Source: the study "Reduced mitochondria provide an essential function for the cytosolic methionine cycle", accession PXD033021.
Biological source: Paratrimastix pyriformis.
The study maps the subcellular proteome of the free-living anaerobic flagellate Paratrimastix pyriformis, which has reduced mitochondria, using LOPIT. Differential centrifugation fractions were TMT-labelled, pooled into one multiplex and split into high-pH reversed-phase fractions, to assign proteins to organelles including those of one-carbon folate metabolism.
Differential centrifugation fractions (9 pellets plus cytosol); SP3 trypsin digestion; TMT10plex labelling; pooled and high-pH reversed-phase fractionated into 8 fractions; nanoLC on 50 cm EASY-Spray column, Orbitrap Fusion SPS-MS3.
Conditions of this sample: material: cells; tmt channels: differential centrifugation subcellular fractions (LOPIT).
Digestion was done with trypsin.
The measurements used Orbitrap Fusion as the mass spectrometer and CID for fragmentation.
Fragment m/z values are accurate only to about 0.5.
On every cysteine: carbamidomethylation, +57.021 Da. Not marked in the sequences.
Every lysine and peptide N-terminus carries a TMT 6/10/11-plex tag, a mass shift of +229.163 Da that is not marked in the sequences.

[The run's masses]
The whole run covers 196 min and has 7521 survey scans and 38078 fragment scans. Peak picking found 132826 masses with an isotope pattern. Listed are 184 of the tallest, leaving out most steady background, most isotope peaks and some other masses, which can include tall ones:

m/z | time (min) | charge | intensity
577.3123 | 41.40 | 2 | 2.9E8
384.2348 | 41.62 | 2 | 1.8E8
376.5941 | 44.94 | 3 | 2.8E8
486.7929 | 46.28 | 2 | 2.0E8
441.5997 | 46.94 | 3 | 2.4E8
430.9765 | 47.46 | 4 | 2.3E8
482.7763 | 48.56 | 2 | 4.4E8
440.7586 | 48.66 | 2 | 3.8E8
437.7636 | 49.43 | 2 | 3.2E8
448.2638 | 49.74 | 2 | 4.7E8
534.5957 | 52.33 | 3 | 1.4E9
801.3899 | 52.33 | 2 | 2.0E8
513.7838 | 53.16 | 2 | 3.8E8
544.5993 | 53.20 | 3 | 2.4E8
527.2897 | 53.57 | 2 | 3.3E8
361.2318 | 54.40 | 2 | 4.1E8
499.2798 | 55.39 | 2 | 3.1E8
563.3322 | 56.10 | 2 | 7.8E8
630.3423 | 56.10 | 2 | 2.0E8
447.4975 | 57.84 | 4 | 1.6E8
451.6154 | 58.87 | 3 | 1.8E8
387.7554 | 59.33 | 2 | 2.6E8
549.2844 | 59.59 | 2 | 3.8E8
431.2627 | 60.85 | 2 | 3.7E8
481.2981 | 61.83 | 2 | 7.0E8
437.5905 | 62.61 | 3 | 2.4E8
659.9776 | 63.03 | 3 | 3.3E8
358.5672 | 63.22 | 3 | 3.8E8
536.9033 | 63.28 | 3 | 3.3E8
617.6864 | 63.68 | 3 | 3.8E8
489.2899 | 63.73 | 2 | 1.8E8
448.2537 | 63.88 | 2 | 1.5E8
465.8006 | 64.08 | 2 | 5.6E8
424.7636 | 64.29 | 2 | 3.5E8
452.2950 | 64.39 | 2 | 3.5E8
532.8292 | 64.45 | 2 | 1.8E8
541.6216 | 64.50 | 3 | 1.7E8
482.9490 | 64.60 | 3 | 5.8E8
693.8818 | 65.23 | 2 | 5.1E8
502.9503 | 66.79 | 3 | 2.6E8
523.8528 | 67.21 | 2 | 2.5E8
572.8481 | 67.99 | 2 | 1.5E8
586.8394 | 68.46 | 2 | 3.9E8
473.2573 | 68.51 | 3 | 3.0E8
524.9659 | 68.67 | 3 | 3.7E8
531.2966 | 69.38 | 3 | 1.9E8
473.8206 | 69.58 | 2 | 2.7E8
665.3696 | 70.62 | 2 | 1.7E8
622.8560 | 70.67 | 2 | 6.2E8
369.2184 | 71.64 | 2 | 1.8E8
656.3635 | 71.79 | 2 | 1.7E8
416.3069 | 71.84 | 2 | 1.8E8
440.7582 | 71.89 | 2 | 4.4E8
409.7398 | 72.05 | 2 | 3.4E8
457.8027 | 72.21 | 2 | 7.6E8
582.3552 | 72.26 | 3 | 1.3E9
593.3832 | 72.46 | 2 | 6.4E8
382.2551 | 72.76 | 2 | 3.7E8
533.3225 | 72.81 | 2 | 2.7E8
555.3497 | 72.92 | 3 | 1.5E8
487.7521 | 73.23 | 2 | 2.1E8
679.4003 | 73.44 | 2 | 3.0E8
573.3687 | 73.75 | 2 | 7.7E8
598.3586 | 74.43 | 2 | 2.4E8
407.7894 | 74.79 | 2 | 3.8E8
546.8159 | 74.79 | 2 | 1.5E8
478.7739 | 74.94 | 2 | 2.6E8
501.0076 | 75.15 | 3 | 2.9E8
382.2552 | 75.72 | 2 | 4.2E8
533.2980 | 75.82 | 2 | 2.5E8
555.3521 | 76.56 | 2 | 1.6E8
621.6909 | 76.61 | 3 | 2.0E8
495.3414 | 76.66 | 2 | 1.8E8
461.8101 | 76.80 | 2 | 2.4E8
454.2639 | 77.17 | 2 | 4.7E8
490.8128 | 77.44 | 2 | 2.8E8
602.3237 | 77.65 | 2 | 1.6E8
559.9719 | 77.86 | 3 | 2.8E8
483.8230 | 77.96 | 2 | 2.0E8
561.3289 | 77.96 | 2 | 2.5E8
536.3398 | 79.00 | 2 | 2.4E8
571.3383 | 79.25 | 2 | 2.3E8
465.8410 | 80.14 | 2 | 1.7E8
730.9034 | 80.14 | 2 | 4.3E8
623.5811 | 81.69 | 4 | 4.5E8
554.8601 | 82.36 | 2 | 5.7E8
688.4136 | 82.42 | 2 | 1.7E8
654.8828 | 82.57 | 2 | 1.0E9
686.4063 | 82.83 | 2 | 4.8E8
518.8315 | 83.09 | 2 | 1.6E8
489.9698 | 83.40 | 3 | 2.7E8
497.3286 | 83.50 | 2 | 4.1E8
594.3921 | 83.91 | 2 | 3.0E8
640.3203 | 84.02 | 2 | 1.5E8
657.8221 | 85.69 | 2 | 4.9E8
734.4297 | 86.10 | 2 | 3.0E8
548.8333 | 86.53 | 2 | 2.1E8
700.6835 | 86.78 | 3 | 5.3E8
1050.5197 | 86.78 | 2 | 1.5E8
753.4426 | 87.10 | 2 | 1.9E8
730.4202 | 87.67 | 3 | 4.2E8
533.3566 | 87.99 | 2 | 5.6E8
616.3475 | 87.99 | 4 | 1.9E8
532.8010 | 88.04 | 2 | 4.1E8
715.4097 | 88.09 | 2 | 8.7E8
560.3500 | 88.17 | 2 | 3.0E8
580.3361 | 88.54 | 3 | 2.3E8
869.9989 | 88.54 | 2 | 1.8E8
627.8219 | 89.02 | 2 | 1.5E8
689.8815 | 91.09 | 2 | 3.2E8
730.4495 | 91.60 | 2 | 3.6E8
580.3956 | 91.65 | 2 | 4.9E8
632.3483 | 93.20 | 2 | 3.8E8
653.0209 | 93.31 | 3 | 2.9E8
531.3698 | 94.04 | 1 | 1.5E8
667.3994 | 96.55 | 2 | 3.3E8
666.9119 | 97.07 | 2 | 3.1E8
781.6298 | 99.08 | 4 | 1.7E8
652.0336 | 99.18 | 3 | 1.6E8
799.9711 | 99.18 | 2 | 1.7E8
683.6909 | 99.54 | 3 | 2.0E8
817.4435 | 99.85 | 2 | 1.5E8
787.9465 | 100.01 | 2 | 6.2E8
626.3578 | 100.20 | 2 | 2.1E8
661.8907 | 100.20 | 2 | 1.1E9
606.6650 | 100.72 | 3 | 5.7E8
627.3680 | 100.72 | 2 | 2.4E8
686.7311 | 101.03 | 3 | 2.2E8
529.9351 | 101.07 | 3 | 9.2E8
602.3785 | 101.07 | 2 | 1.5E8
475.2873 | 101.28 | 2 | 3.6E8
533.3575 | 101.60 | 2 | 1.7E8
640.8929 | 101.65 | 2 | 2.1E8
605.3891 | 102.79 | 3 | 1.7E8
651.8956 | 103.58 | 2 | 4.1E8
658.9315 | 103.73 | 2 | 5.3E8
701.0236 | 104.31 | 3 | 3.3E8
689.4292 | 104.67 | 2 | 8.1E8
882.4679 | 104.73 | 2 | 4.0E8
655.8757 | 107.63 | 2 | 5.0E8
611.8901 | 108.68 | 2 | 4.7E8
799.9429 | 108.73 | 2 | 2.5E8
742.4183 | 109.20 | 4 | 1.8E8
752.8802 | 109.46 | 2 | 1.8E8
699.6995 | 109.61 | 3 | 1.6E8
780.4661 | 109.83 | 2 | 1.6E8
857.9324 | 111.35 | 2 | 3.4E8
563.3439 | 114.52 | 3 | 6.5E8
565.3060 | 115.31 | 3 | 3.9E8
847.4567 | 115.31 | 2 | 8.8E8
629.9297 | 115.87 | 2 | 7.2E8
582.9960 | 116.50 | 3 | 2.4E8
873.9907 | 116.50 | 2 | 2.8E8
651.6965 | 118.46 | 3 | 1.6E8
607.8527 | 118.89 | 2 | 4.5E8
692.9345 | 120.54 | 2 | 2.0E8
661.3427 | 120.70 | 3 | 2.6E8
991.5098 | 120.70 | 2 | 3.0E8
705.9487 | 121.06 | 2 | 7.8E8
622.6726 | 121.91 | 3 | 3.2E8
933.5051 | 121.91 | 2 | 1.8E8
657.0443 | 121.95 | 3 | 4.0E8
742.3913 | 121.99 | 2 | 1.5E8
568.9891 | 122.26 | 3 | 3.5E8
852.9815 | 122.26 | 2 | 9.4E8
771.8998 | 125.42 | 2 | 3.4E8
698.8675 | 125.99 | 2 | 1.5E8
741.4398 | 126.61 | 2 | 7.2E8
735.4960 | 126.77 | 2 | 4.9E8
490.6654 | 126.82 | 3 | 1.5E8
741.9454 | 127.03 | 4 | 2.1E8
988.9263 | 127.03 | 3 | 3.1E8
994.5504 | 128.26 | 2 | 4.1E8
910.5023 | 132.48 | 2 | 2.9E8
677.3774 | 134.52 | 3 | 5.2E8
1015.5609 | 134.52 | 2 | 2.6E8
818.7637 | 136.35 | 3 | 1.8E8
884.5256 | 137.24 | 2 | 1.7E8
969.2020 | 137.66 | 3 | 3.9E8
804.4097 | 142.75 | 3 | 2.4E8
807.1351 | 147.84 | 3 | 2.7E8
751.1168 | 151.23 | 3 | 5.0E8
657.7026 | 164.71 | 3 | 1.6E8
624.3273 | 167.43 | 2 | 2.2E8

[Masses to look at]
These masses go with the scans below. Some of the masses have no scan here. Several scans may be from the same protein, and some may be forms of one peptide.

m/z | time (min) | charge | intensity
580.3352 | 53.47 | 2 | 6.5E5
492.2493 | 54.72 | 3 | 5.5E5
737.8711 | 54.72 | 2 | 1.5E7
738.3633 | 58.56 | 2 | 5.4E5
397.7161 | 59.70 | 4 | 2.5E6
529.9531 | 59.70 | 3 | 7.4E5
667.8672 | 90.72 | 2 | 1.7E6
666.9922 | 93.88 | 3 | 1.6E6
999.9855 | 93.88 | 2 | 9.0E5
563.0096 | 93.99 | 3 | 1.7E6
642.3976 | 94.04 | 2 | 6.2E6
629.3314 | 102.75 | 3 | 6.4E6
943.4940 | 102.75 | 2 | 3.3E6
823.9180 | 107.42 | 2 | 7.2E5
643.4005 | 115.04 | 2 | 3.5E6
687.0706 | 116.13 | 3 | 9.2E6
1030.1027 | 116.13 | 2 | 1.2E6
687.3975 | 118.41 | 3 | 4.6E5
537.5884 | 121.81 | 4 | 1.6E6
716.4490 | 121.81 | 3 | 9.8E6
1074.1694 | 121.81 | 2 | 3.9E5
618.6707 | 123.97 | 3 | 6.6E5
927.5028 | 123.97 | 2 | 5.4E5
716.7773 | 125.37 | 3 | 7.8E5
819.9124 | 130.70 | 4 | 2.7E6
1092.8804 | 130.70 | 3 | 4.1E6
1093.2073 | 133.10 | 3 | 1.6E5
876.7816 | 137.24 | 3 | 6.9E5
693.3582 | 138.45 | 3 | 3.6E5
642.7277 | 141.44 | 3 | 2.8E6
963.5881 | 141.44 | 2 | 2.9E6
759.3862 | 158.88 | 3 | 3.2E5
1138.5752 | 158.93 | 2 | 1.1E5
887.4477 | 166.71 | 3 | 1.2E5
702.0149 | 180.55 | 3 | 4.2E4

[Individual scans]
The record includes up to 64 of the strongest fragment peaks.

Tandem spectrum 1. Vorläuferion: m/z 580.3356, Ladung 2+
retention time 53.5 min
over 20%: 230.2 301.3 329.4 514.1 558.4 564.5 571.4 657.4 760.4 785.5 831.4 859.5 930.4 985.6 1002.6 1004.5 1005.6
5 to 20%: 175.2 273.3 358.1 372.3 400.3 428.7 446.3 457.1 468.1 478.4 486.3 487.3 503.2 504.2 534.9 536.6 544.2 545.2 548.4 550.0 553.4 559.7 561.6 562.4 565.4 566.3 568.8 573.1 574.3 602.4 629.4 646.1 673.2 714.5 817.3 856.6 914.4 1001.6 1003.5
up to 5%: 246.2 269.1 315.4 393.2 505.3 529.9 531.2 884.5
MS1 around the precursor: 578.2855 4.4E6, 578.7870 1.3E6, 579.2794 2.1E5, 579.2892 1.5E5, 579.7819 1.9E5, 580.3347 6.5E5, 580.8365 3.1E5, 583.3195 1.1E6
Assignments: 175.2 (y1), 503.2 (y4), 760.4 (y7), 859.5 (y8), 301.3 (b1), 400.3 (b2), 487.3 (b3), 544.2 (b4), 657.4 (b5), 785.5 (b6), 856.6 (b7), 985.6 (b8), 486.3 (y4-NH3), 273.3 (a1), 372.3 (a2), 629.4 (a5), 571.4 (prec-H2O++)
Possible peptides:
1) AVSGLQAER	secure

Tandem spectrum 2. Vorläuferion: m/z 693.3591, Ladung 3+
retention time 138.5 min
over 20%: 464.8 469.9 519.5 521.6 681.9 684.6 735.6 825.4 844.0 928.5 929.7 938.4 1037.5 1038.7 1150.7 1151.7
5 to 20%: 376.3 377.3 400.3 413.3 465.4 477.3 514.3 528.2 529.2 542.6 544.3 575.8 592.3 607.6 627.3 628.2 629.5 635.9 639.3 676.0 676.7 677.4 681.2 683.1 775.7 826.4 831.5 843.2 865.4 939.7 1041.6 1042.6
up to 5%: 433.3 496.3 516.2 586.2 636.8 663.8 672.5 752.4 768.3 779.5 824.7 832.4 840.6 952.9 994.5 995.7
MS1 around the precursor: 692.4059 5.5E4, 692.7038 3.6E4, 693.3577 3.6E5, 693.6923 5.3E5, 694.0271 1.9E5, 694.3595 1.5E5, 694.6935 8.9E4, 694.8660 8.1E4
Assignments: 413.3 (y3), 528.2 (y4), 831.5 (y7), 928.5 (y8), 464.8 (y8++), 1041.6 (y9), 521.6 (y9++), 684.6 (y12++), 639.3 (b3), 825.4 (b5), 938.4 (b6), 469.9 (b6++), 1037.5 (b7), 519.5 (b7++), 1150.7 (b8), 575.8 (b8++), 775.7 (b12++), 676.0 (y12-H2O++), 826.4 (b5 iso1), 832.4 (y7 iso1), 929.7 (y8 iso1), 1151.7 (b8 iso1)
Possible peptides:
1) DYMADLVLPFGVDTHR	secure

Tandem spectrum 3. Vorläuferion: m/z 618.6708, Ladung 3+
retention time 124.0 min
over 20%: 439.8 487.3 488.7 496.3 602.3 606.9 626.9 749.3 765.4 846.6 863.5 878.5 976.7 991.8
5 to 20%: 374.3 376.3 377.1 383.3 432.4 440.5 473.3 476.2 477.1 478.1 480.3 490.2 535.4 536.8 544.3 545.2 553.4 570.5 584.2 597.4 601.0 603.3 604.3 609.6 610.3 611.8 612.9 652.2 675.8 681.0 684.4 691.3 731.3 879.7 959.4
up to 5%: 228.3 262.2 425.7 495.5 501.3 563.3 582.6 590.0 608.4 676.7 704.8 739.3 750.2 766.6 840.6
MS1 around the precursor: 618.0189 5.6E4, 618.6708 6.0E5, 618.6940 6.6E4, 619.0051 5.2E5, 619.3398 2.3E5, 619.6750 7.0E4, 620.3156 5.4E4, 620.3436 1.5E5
Assignments: 487.3 (y4), 749.3 (y6), 863.5 (y7), 432.4 (y7++), 976.7 (y8), 488.7 (y8++), 501.3 (b3), 765.4 (b5), 383.3 (b5++), 878.5 (b6), 439.8 (b6++), 991.8 (b7), 496.3 (b7++), 553.4 (b8++), 684.4 (b10++), 840.6 (b13++), 731.3 (y6-H2O), 959.4 (y8-NH3), 374.3 (a2), 473.3 (a3), 584.2 (y5-H2O or b4-H2O), 602.3 (y5 or b4), 626.9 (y10++ or b9++), 612.9 (prec-H2O+++), 750.2 (y6 iso1)
Possible peptides:
1) ATVTYIINFDPNTR	secure

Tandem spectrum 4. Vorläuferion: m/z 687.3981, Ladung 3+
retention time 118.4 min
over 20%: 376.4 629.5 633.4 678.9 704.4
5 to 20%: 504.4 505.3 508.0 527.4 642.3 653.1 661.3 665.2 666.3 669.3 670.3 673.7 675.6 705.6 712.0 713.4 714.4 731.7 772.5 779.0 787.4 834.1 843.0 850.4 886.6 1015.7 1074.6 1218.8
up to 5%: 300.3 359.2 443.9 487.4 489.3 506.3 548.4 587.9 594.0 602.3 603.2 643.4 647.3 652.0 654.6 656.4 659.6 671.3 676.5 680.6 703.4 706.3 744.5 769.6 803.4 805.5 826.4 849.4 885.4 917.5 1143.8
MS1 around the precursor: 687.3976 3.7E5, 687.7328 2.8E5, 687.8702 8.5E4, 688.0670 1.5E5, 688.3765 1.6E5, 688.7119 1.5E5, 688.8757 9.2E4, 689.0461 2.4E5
Assignments: 376.4 (y1), 504.4 (y2), 633.4 (y3), 704.4 (y4), 917.5 (y6), 587.9 (y8++), 527.4 (b3), 886.6 (b6), 1015.7 (b7), 1143.8 (b8), 629.5 (b9++), 678.9 (b10++), 714.4 (b11++), 779.0 (b12++), 843.0 (b13++), 487.4 (y2-NH3), 769.6 (b5-H2O), 834.1 (b13-H2O++)
Possible peptides:
1) ALLPYVEQNVAQ(+0.98)QK	uncertain
2) ALLPYVEQNVAQQ(+0.98)K	uncertain
The peaks do not settle the modification site.

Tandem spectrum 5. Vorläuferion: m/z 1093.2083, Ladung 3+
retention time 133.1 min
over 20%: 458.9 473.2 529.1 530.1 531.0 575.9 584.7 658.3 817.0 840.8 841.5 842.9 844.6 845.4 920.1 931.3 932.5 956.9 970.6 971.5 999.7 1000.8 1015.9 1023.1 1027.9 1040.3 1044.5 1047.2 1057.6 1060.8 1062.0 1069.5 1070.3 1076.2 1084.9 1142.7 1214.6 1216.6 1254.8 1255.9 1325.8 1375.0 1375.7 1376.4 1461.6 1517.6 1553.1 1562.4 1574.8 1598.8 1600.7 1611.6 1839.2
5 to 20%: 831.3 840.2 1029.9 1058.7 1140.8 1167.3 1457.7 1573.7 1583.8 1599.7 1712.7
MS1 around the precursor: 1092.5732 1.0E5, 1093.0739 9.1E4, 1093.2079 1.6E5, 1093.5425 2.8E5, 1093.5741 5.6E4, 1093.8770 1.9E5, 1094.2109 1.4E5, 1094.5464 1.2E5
Assignments: no assignments
Possible peptides: not identified

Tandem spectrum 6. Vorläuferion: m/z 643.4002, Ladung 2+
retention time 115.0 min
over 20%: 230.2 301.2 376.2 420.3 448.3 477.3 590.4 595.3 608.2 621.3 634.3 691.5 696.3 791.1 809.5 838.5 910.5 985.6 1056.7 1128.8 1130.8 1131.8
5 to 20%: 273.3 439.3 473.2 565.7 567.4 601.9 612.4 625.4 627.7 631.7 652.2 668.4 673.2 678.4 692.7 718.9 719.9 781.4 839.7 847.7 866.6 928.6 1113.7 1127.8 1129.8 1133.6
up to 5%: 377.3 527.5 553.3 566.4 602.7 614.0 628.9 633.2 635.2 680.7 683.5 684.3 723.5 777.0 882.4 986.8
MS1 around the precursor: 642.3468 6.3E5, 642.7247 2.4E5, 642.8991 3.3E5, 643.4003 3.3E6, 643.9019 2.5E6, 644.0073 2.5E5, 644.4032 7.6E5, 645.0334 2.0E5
Assignments: 376.2 (y1), 477.3 (y2), 590.4 (y3), 691.5 (y4), 838.5 (y5), 985.6 (y6), 301.2 (b1), 448.3 (b2), 595.3 (b3), 696.3 (b4), 809.5 (b5), 910.5 (b6), 678.4 (b4-H2O), 273.3 (a1), 420.3 (a2), 567.4 (a3), 668.4 (a4), 781.4 (a5), 634.3 (prec-H2O++), 377.3 (y1 iso1), 692.7 (y4 iso1)
Possible peptides:
1) AFFTLTK	secure

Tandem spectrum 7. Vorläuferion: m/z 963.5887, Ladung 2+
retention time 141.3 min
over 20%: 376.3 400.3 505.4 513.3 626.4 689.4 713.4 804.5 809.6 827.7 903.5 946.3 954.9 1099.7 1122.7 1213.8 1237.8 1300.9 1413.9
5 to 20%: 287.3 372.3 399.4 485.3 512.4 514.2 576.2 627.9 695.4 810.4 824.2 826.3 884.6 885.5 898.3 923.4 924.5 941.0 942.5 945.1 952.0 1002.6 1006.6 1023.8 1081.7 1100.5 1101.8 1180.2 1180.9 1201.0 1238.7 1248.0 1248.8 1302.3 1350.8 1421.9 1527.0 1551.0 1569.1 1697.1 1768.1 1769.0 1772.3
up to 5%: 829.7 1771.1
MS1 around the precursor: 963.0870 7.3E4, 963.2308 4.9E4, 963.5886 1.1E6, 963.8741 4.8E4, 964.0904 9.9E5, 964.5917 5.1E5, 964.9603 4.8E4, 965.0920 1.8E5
Assignments: 376.3 (y1), 505.4 (y2), 576.2 (y3), 689.4 (y4), 804.5 (y5), 903.5 (y6), 1002.6 (y7), 1099.7 (y8), 1213.8 (y9), 1300.9 (y10), 1413.9 (y11), 1527.0 (y12), 287.3 (b1), 400.3 (b2), 513.3 (b3), 626.4 (b4), 713.4 (b5), 827.7 (b6), 924.5 (b7), 1023.8 (b8), 1122.7 (b9), 1237.8 (b10), 1350.8 (b11), 1421.9 (b12), 1551.0 (b13), 1081.7 (y8-H2O), 695.4 (b5-H2O), 809.6 (b6-H2O), 1006.6 (b8-NH3), 372.3 (a2), 485.3 (a3), 954.9 (prec-H2O++), 514.2 (b3 iso1), 1100.5 (y8 iso1), 1238.7 (b10 iso1)
Possible peptides:
1) GLILSNPVVDLAEK	secure

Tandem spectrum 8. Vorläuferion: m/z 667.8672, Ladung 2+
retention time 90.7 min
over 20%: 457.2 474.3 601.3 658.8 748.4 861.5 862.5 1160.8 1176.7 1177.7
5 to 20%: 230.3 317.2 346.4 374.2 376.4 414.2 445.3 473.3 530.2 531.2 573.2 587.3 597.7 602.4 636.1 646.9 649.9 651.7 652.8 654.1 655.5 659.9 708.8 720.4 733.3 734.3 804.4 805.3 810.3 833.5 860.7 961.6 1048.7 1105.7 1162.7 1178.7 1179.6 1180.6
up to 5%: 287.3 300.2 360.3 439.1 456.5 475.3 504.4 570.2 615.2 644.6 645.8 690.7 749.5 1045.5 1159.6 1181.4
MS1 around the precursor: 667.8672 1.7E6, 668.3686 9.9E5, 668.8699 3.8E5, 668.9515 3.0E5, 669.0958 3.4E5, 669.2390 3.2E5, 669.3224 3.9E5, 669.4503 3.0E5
Assignments: 474.3 (y4), 587.3 (y5), 734.3 (y6), 961.6 (y9), 1048.7 (y10), 287.3 (b1), 374.2 (b2), 473.3 (b3), 530.2 (b4), 601.3 (b5), 748.4 (b6), 861.5 (b7), 1045.5 (b9), 1160.8 (b10), 457.2 (y4-NH3), 570.2 (y5-NH3), 346.4 (a2), 445.3 (a3), 720.4 (a6), 833.5 (a7), 658.8 (prec-H2O++), 475.3 (y4 iso1), 602.4 (b5 iso1), 749.5 (b6 iso1)
Possible peptides:
1) GSVGAFLPSDR	secure

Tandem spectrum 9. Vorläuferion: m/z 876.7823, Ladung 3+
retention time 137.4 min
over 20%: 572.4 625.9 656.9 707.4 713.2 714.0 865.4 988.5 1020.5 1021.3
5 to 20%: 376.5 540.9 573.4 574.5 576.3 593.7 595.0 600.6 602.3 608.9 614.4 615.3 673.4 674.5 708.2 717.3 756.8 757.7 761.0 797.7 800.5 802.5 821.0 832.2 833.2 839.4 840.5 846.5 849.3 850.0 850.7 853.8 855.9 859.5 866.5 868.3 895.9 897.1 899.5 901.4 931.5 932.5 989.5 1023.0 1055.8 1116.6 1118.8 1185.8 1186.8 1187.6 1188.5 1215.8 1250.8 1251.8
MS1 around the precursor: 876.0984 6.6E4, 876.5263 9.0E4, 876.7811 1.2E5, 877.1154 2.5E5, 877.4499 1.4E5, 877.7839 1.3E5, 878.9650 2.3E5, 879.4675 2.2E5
Assignments: 602.3 (y3), 717.3 (y4), 832.2 (y5), 931.5 (y6), 988.5 (y7), 1116.6 (y8), 1215.8 (y9), 625.9 (b10++), 707.4 (b11++), 756.8 (b12++), 821.0 (b13++), 849.3 (b14++), 614.4 (b4-H2O), 840.5 (b14-H2O++), 989.5 (y7 iso1)
Possible peptides:
1) FASPDFDAAVYVQGVDDPEK	probable

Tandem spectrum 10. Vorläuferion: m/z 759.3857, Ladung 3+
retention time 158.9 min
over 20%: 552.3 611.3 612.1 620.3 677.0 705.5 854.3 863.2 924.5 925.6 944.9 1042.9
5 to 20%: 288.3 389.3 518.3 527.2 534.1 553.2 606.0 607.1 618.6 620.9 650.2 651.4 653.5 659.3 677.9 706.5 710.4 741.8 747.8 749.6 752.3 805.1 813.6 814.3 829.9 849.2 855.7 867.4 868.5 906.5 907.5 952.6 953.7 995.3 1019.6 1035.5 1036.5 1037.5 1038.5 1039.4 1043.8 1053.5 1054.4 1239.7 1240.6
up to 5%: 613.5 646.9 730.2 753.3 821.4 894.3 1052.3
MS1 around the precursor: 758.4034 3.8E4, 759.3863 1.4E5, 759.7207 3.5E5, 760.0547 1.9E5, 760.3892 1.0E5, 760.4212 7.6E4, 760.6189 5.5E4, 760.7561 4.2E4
Assignments: 288.3 (y2), 389.3 (y3), 552.3 (y4), 651.4 (y5), 752.3 (y6), 867.4 (y7), 924.5 (y8), 1037.5 (y9), 821.4 (b5), 952.6 (b6), 1053.5 (b7), 527.2 (b7++), 1239.7 (b8), 620.3 (b8++), 677.0 (b9++), 705.5 (b10++), 813.6 (b12++), 863.2 (b13++), 944.9 (b14++), 995.3 (b15++), 1019.6 (y9-H2O), 1035.5 (b7-H2O), 1036.5 (b7-NH3), 611.3 (b8-H2O++), 553.2 (y4 iso1), 868.5 (y7 iso1), 925.6 (y8 iso1), 953.7 (b6 iso1), 1054.4 (b7 iso1)
Possible peptides:
1) LGNFCMTWLGDTVYTIR	secure

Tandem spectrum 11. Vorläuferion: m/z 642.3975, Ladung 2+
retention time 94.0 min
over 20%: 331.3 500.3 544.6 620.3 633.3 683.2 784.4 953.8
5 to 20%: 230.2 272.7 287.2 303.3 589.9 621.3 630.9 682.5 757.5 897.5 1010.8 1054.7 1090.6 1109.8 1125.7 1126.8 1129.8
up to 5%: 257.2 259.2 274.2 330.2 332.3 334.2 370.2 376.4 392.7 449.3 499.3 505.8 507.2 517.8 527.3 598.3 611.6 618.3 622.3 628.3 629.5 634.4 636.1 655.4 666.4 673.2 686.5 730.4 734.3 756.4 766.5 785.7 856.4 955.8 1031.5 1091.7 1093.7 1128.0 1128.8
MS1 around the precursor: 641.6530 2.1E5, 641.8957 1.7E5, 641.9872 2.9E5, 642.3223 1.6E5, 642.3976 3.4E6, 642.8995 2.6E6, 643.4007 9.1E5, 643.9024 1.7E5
Assignments: 500.3 (y4), 629.5 (y5), 686.5 (y6), 757.5 (y7), 953.8 (y9), 331.3 (b1), 527.3 (b3), 598.3 (b4), 655.4 (b5), 784.4 (b6), 897.5 (b7), 1010.8 (b8), 1109.8 (b9), 303.3 (a1), 756.4 (a6), 633.3 (prec-H2O++)
Possible peptides:
1) TPVAGELLVR	secure

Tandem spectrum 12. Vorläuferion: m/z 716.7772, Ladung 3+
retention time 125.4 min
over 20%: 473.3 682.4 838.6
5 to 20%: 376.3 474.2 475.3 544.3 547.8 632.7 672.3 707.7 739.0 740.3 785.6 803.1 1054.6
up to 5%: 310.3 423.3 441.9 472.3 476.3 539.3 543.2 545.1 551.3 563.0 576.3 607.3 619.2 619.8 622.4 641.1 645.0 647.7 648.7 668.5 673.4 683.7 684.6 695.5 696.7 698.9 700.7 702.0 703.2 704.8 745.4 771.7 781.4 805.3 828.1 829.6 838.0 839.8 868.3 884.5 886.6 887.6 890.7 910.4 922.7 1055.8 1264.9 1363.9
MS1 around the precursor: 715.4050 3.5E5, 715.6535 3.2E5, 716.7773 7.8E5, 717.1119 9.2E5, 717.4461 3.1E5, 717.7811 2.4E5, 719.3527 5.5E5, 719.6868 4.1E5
Assignments: 376.3 (y1), 473.3 (y2), 544.3 (y3), 672.3 (y4), 785.6 (y5), 884.5 (y6), 547.8 (y8++), 641.1 (y10++), 704.8 (y11++), 740.3 (b5), 1054.6 (b8), 576.3 (b9++), 632.7 (b10++), 1363.9 (b11), 682.4 (b11++), 739.0 (b12++), 803.1 (b13++), 838.6 (b14++), 474.2 (y2 iso1), 1055.8 (b8 iso1)
Possible peptides:
1) IAQVVQGQ(+0.98)PIVLQAPK	favoured
2) IAQVVQ(+0.98)GQPIVLQAPK	outside chance
The peaks do not settle the modification site.

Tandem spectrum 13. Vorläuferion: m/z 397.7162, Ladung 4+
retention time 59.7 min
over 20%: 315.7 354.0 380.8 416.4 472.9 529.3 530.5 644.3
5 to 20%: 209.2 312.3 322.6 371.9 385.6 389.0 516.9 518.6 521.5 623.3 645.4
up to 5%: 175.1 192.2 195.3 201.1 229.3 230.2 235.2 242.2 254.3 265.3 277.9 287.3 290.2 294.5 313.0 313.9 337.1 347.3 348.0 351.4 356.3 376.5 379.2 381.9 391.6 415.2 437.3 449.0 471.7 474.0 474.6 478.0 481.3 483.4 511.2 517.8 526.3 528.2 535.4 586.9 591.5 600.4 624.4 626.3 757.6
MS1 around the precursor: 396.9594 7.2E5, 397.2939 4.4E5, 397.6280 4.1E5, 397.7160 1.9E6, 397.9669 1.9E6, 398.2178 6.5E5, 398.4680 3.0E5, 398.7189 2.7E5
Assignments: 175.1 (y1), 290.2 (y2), 389.0 (y3), 526.3 (y4), 623.3 (y5), 312.3 (y5++), 380.8 (y6++), 416.4 (y7++), 472.9 (y8++), 315.7 (y8+++), 530.5 (y9++), 354.0 (y9+++), 586.9 (y10++), 287.3 (b1), 529.3 (b3), 644.3 (b4), 483.4 (b7++), 600.4 (b9++), 511.2 (b3-H2O), 626.3 (b4-H2O), 624.4 (y5 iso1), 645.4 (b4 iso1)
Possible peptides:
1) GELDLAHPHVDR	secure

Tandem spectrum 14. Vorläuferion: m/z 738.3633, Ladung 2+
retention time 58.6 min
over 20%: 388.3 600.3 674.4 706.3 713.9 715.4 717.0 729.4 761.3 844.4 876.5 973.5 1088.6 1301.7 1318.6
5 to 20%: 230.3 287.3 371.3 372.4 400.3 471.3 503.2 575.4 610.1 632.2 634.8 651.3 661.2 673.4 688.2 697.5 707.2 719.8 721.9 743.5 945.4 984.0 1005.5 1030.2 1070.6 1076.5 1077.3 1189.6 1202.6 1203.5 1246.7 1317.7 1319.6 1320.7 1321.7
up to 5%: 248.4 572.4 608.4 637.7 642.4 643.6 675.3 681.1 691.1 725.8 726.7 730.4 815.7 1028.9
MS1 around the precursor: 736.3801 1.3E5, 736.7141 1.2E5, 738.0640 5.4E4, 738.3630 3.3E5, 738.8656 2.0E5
Assignments: 388.3 (y3), 632.2 (y5), 761.3 (y6), 876.5 (y7), 1005.5 (y8), 1076.5 (y9), 1189.6 (y10), 287.3 (b1), 400.3 (b2), 471.3 (b3), 600.3 (b4), 715.4 (b5), 844.4 (b6), 973.5 (b7), 1088.6 (b8), 1202.6 (b9), 1301.7 (b10), 371.3 (y3-NH3), 743.5 (y6-H2O), 697.5 (b5-H2O), 1070.6 (b8-H2O), 572.4 (a4), 503.2 (y4 or y8++), 729.4 (prec-H2O++), 1203.5 (b9 iso1)
Possible peptides:
1) GLAEDEQ(+0.98)DNVR	secure

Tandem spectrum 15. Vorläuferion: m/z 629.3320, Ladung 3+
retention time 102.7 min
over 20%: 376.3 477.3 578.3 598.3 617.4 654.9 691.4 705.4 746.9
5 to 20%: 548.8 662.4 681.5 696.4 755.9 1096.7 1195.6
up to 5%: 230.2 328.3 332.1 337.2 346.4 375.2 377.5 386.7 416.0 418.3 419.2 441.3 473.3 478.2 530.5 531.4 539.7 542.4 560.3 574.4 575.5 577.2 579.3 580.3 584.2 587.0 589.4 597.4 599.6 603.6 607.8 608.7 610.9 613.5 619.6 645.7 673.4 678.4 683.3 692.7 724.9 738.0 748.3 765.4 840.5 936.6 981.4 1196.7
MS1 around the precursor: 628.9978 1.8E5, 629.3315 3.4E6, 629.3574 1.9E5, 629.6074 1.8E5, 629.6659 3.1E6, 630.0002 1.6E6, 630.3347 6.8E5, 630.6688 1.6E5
Assignments: 376.3 (y1), 477.3 (y2), 578.3 (y3), 691.4 (y4), 346.4 (y4++), 765.4 (b5), 1096.7 (b8), 548.8 (b8++), 1195.6 (b9), 598.3 (b9++), 654.9 (b10++), 705.4 (b11++), 755.9 (b12++), 673.4 (y4-H2O), 589.4 (b9-H2O++), 696.4 (b11-H2O++), 746.9 (b12-H2O++), 377.5 (y1 iso1), 478.2 (y2 iso1), 579.3 (y3 iso1), 1196.7 (b9 iso1)
Possible peptides:
1) ADDFSTDDVITTK	secure

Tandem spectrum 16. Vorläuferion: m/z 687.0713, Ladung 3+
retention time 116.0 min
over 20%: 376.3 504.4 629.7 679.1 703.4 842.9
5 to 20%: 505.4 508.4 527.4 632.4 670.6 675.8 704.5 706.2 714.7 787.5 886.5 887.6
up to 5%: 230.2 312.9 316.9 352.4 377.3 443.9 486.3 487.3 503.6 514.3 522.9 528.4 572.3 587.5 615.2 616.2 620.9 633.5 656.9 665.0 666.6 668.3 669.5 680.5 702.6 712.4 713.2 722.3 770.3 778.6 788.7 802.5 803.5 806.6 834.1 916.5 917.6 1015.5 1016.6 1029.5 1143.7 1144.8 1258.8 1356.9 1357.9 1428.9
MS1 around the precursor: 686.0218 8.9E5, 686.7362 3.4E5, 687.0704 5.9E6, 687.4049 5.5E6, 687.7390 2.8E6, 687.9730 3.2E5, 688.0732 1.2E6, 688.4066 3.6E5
Assignments: 376.3 (y1), 504.4 (y2), 632.4 (y3), 316.9 (y3++), 703.4 (y4), 352.4 (y4++), 802.5 (y5), 916.5 (y6), 522.9 (y7++), 587.5 (y8++), 527.4 (b3), 787.5 (b5), 886.5 (b6), 1015.5 (b7), 508.4 (b7++), 1143.7 (b8), 572.3 (b8++), 629.7 (b9++), 679.1 (b10++), 714.7 (b11++), 778.6 (b12++), 842.9 (b13++), 486.3 (y2-H2O), 487.3 (y2-NH3), 377.3 (y1 iso1), 505.4 (y2 iso1), 528.4 (b3 iso1), 633.5 (y3 iso1), 704.5 (y4 iso1), 803.5 (y5 iso1), 917.6 (y6 iso1), 1016.6 (b7 iso1), 1144.8 (b8 iso1)
Possible peptides:
1) ALLPYVEQNVAQQK	secure

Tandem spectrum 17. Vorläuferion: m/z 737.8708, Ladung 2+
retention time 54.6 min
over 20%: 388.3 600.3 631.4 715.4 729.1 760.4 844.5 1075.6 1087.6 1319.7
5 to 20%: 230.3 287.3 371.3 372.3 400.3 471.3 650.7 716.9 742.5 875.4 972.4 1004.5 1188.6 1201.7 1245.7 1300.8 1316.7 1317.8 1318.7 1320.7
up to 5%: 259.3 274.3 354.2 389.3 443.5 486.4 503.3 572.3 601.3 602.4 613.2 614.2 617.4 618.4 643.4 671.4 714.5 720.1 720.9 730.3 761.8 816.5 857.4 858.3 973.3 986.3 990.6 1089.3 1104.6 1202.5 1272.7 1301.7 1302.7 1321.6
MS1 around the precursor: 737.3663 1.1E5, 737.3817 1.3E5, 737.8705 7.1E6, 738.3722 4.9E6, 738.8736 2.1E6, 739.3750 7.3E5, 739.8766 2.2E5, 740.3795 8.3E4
Against scan 14, this peptide measures about 0.98 Da lighter. Recurring here: scan 14's b1, b2, b3, b4, b5, b6 and y3.
Assignments: 274.3 (y2), 388.3 (y3), 503.3 (y4), 631.4 (y5), 760.4 (y6), 875.4 (y7), 1004.5 (y8), 1075.6 (y9), 1188.6 (y10), 287.3 (b1), 400.3 (b2), 471.3 (b3), 600.3 (b4), 715.4 (b5), 844.5 (b6), 972.4 (b7), 1087.6 (b8), 1201.7 (b9), 1300.8 (b10), 371.3 (y3-NH3), 858.3 (y7-NH3), 259.3 (a1), 372.3 (a2), 443.5 (a3), 572.3 (a4), 816.5 (a6), 1272.7 (a10), 729.1 (prec-H2O++), 389.3 (y3 iso1), 601.3 (b4 iso1), 973.3 (b7 iso1), 1202.5 (b9 iso1), 1301.7 (b10 iso1)
Possible peptides:
1) GLAEDEQDNVR	secure

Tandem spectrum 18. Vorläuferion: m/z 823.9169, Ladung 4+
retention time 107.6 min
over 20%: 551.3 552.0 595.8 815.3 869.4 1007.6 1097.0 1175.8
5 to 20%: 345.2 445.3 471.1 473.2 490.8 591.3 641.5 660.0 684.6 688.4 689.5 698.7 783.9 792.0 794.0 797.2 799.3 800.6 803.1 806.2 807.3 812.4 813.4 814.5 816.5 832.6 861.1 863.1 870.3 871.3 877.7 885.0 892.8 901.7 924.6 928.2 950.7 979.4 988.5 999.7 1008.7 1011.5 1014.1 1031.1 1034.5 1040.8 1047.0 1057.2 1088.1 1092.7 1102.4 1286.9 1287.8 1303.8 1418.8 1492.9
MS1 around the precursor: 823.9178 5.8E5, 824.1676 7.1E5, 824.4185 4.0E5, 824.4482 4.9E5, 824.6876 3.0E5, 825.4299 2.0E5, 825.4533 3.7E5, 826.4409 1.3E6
Assignments: 591.3 (y5), 471.1 (y8++), 551.3 (y9++), 892.8 (y15++), 595.8 (y15+++), 869.4 (y23+++), 950.7 (y25+++), 688.4 (b4), 832.6 (b6), 979.4 (b7), 1097.0 (b18++), 924.6 (y8-NH3), 814.5 (b6-H2O), 1092.7 (b8 or y19-NH3++), 689.5 (b4 iso1)
Possible peptides:
1) TLEDGSFLSVTESVERPDCPPRPGYVR	probable

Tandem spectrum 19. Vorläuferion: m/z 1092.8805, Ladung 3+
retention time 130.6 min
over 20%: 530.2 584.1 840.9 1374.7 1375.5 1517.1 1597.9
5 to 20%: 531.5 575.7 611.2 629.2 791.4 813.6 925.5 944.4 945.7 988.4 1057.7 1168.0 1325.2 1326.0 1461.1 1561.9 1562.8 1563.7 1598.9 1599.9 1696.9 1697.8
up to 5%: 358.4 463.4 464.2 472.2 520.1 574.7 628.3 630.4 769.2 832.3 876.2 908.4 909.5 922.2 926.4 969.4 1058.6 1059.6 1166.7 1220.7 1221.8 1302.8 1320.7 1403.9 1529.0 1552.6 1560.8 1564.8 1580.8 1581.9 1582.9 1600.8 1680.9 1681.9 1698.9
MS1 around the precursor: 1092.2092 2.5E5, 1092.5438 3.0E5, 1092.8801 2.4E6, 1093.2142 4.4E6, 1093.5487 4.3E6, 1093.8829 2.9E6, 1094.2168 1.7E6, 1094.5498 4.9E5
Assignments: 472.2 (y4), 628.3 (y5), 925.5 (y8), 463.4 (y8++), 1166.7 (y10), 584.1 (y10++), 791.4 (y14++), 840.9 (y15++), 530.2 (b3), 629.2 (b4), 813.6 (b6), 944.4 (b7), 1057.7 (b8), 1220.7 (b9), 1597.9 (b12), 1696.9 (b13), 908.4 (y8-NH3), 630.4 (b4 iso1), 1058.6 (b8 iso1), 1598.9 (b12 iso1), 1697.8 (b13 iso1)
Possible peptides:
1) QGDVPSMIYVYDVPAMDQIPAERPEAR	secure

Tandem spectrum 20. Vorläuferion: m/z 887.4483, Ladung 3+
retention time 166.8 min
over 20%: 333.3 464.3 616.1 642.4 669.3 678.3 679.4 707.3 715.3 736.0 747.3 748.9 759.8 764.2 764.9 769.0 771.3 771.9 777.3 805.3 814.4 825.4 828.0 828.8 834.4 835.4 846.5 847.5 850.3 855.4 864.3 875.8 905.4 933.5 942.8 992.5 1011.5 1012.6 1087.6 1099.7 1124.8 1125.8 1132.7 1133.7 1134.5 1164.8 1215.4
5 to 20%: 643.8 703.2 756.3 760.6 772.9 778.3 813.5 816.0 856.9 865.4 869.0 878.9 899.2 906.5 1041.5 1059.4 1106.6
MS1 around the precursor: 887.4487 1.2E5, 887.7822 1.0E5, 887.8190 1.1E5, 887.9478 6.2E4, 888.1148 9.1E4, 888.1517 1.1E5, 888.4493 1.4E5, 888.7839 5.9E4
Assignments: 333.3 (y3), 464.3 (y4), 678.3 (y6), 1011.5 (y8), 764.2 (y13++), 846.5 (b6), 933.5 (b7), 769.0 (b14++), 825.4 (b15++), 992.5 (b17++), 1164.8 (b20++), 1215.4 (b21++), 855.4 (y16-H2O++), 864.3 (y7 or y16++), 1106.6 (y9-H2O or a10), 847.5 (b6 iso1), 1012.6 (y8 iso1)
Possible peptides:
1) ATTLMVSGSGDSSIIFWDVMTGR	secure

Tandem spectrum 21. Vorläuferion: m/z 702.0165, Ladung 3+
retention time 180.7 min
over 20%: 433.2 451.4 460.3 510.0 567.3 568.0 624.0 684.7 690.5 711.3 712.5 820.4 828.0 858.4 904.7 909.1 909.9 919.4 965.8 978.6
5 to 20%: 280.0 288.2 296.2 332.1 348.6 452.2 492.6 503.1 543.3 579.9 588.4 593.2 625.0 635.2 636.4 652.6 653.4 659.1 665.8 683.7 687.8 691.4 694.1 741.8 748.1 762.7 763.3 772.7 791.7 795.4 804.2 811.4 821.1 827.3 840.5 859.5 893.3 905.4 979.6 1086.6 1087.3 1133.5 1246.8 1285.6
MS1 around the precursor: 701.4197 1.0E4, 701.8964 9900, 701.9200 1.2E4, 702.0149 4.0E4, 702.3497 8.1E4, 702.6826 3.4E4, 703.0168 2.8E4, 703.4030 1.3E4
Assignments: 288.2 (y2), 451.4 (y3), 711.3 (y5), 858.4 (y6), 1086.6 (y8), 593.2 (y9++), 820.4 (b5), 919.4 (b6), 460.3 (b6++), 510.0 (b7++), 1133.5 (b8), 567.3 (b8++), 624.0 (b9++), 763.3 (b11++), 827.3 (b12++), 909.1 (b13++), 965.8 (b14++), 433.2 (y3-H2O), 712.5 (y5 iso1), 859.5 (y6 iso1)
Possible peptides:
1) DMNTEVVDLFMEYIR	secure

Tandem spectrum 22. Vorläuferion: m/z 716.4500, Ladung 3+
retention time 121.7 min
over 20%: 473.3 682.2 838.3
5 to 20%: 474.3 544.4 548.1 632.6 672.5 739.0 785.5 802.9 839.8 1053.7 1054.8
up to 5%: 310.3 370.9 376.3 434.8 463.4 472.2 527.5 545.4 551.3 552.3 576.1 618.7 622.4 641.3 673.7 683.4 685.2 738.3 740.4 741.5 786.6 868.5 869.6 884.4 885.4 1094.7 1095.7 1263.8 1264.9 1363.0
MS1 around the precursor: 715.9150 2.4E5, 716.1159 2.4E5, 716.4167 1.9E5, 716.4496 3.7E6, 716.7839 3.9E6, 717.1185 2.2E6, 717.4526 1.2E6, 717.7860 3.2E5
Assignments: 473.3 (y2), 544.4 (y3), 672.5 (y4), 785.5 (y5), 1094.7 (y8), 548.1 (y8++), 641.3 (b4), 740.4 (b5), 370.9 (b5++), 1053.7 (b8), 576.1 (b9++), 1263.8 (b10), 632.6 (b10++), 682.2 (b11++), 838.3 (b14++), 474.3 (y2 iso1), 545.4 (y3 iso1), 673.7 (y4 iso1), 741.5 (b5 iso1), 786.6 (y5 iso1)
Possible peptides:
1) IAQVVQGQPIVLQAPK	secure

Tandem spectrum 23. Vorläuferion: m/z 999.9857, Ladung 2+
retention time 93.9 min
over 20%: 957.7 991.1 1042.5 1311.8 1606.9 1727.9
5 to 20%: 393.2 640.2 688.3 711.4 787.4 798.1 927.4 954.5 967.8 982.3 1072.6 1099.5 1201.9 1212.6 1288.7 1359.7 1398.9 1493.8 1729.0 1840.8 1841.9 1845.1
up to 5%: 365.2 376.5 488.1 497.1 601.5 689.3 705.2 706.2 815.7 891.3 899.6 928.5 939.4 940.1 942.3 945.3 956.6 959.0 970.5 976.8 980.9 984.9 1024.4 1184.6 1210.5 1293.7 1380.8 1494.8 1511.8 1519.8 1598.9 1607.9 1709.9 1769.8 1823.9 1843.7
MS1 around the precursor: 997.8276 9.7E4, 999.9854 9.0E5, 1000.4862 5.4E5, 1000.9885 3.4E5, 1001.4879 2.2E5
Assignments: 488.1 (y4), 601.5 (y5), 688.3 (y6), 787.4 (y7), 957.7 (y9), 1072.6 (y10), 1288.7 (y12), 1359.7 (y13), 1519.8 (y14), 1606.9 (y15), 393.2 (b1), 640.2 (b3), 711.4 (b4), 798.1 (b5), 927.4 (b6), 1042.5 (b7), 1099.5 (b8), 1212.6 (b9), 1311.8 (b10), 1398.9 (b11), 1511.8 (b12), 1598.9 (b13), 1727.9 (b14), 1024.4 (b7-H2O), 1293.7 (b10-H2O), 1380.8 (b11-H2O), 1493.8 (b12-H2O), 1709.9 (b14-H2O), 365.2 (a1), 899.6 (a6), 991.1 (prec-H2O++), 689.3 (y6 iso1), 928.5 (b6 iso1), 1494.8 (b12-H2O iso1), 1607.9 (y15 iso1), 1729.0 (b14 iso1)
Possible peptides:
1) YSCASEDGIVSISEPR	secure

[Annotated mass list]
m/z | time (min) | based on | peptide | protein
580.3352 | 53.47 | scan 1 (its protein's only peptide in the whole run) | AVSGLQAER | 3 (A0ABQ8UK61) (rests on one peptide)
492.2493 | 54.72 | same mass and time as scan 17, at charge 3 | GLAEDEQDNVR | Serine/threonine-protein phosphatase 2A 65 kDa regulatory subunit A beta (A0ABQ8ULQ0)
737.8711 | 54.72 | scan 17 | GLAEDEQDNVR | Serine/threonine-protein phosphatase 2A 65 kDa regulatory subunit A beta (A0ABQ8ULQ0)
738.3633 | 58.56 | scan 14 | GLAEDEQ(+0.98)DNVR | Serine/threonine-protein phosphatase 2A 65 kDa regulatory subunit A beta (A0ABQ8ULQ0)
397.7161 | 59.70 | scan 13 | GELDLAHPHVDR | Uncharacterized protein (A0ABQ8UFN8)
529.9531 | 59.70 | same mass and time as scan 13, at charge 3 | GELDLAHPHVDR | Uncharacterized protein (A0ABQ8UFN8)
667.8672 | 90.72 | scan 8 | GSVGAFLPSDR | Uncharacterized protein (A0ABQ8UKE6)
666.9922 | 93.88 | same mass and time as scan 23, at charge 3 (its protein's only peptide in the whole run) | YSCASEDGIVSISEPR | Ribosomal RNA processing protein 36 (A0ABQ8UNV0) (rests on one peptide)
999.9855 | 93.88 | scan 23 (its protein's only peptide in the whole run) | YSCASEDGIVSISEPR | Ribosomal RNA processing protein 36 (A0ABQ8UNV0) (rests on one peptide)
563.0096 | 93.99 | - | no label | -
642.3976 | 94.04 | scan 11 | TPVAGELLVR | Uncharacterized protein (A0ABQ8UV12)
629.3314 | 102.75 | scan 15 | ADDFSTDDVITTK | Uncharacterized protein (A0ABQ8UV12)
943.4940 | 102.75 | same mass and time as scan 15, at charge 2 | ADDFSTDDVITTK | Uncharacterized protein (A0ABQ8UV12)
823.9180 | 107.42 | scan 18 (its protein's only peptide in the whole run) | TLEDGSFLSVTESVERPDCPPRPGYVR | START domain-containing protein (A0ABQ8UIT5) (rests on one peptide)
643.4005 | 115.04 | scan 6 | AFFTLTK | Serine-threonine kinase receptor-associated protein (A0ABQ8UG32)
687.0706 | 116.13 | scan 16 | ALLPYVEQNVAQQK | Serine/threonine-protein phosphatase 2A 65 kDa regulatory subunit A beta (A0ABQ8ULQ0)
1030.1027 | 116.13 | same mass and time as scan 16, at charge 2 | ALLPYVEQNVAQQK | Serine/threonine-protein phosphatase 2A 65 kDa regulatory subunit A beta (A0ABQ8ULQ0)
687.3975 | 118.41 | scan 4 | ALLPYVEQNVAQ(+0.98)QK (site uncertain) | Serine/threonine-protein phosphatase 2A 65 kDa regulatory subunit A beta (A0ABQ8ULQ0)
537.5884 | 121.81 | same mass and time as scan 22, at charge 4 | IAQVVQGQPIVLQAPK | Uncharacterized protein (A0ABQ8UFN8)
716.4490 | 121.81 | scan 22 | IAQVVQGQPIVLQAPK | Uncharacterized protein (A0ABQ8UFN8)
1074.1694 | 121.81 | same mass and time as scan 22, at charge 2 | IAQVVQGQPIVLQAPK | Uncharacterized protein (A0ABQ8UFN8)
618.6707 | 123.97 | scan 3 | ATVTYIINFDPNTR | Uncharacterized protein (A0ABQ8UKE6)
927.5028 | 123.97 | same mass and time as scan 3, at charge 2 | ATVTYIINFDPNTR | Uncharacterized protein (A0ABQ8UKE6)
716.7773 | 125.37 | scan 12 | IAQVVQGQ(+0.98)PIVLQAPK (site uncertain) | Uncharacterized protein (A0ABQ8UFN8)
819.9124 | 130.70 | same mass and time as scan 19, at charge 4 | QGDVPSMIYVYDVPAMDQIPAERPEAR | Serine-threonine kinase receptor-associated protein (A0ABQ8UG32)
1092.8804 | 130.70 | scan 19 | QGDVPSMIYVYDVPAMDQIPAERPEAR | Serine-threonine kinase receptor-associated protein (A0ABQ8UG32)
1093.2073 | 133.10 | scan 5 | no label | -
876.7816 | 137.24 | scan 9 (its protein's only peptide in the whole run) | FASPDFDAAVYVQGVDDPEK | Conserved oligomeric Golgi complex subunit 5 (A0ABQ8UU06) (rests on one peptide)
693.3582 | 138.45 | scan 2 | DYMADLVLPFGVDTHR | Uncharacterized protein (A0ABQ8UFN8)
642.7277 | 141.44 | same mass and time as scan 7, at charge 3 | GLILSNPVVDLAEK | Alpha/beta hydrolase (A0ABQ8UHB1)
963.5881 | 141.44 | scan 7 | GLILSNPVVDLAEK | Alpha/beta hydrolase (A0ABQ8UHB1)
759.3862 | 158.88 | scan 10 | LGNFCMTWLGDTVYTIR | Serine/threonine-protein phosphatase 2A 65 kDa regulatory subunit A beta (A0ABQ8ULQ0)
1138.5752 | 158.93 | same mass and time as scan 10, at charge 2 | LGNFCMTWLGDTVYTIR | Serine/threonine-protein phosphatase 2A 65 kDa regulatory subunit A beta (A0ABQ8ULQ0)
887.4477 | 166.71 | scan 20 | ATTLMVSGSGDSSIIFWDVMTGR | Serine-threonine kinase receptor-associated protein (A0ABQ8UG32)
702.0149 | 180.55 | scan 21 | DMNTEVVDLFMEYIR | Alpha/beta hydrolase (A0ABQ8UHB1)

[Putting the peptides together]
- Scans 2, 12, 13 and 22: 3 peptides of Uncharacterized protein (PAPYR_6354, A0ABQ8UFN8). These scans cover residues 42-53, 80-95 and 224-239 of its 345 residues.
- Scans 3 and 8: 2 peptides of Uncharacterized protein (PAPYR_6470, A0ABQ8UKE6). These scans cover residues 1076-1086 and 1388-1401 of its 1596 residues.
- Scans 4, 10, 14, 16 and 17: 3 peptides of Serine/threonine-protein phosphatase 2A 65 kDa regulatory subunit A beta (PAPYR_3835, A0ABQ8ULQ0). These scans cover residues 221-231, 449-465 and 552-565 of its 594 residues.
- Scans 6, 19 and 20: 3 peptides of Serine-threonine kinase receptor-associated protein (PAPYR_8523, A0ABQ8UG32). These scans cover residues 85-107, 137-163 and 307-313 of its 360 residues.
- Scans 7 and 21: 2 peptides of Alpha/beta hydrolase (PAPYR_7839, A0ABQ8UHB1). These scans cover residues 88-102 and 143-156 of its 292 residues.
- Scans 11 and 15: 2 peptides of Uncharacterized protein (PAPYR_162, A0ABQ8UV12). These scans cover residues 22-31 and 134-146 of its 222 residues.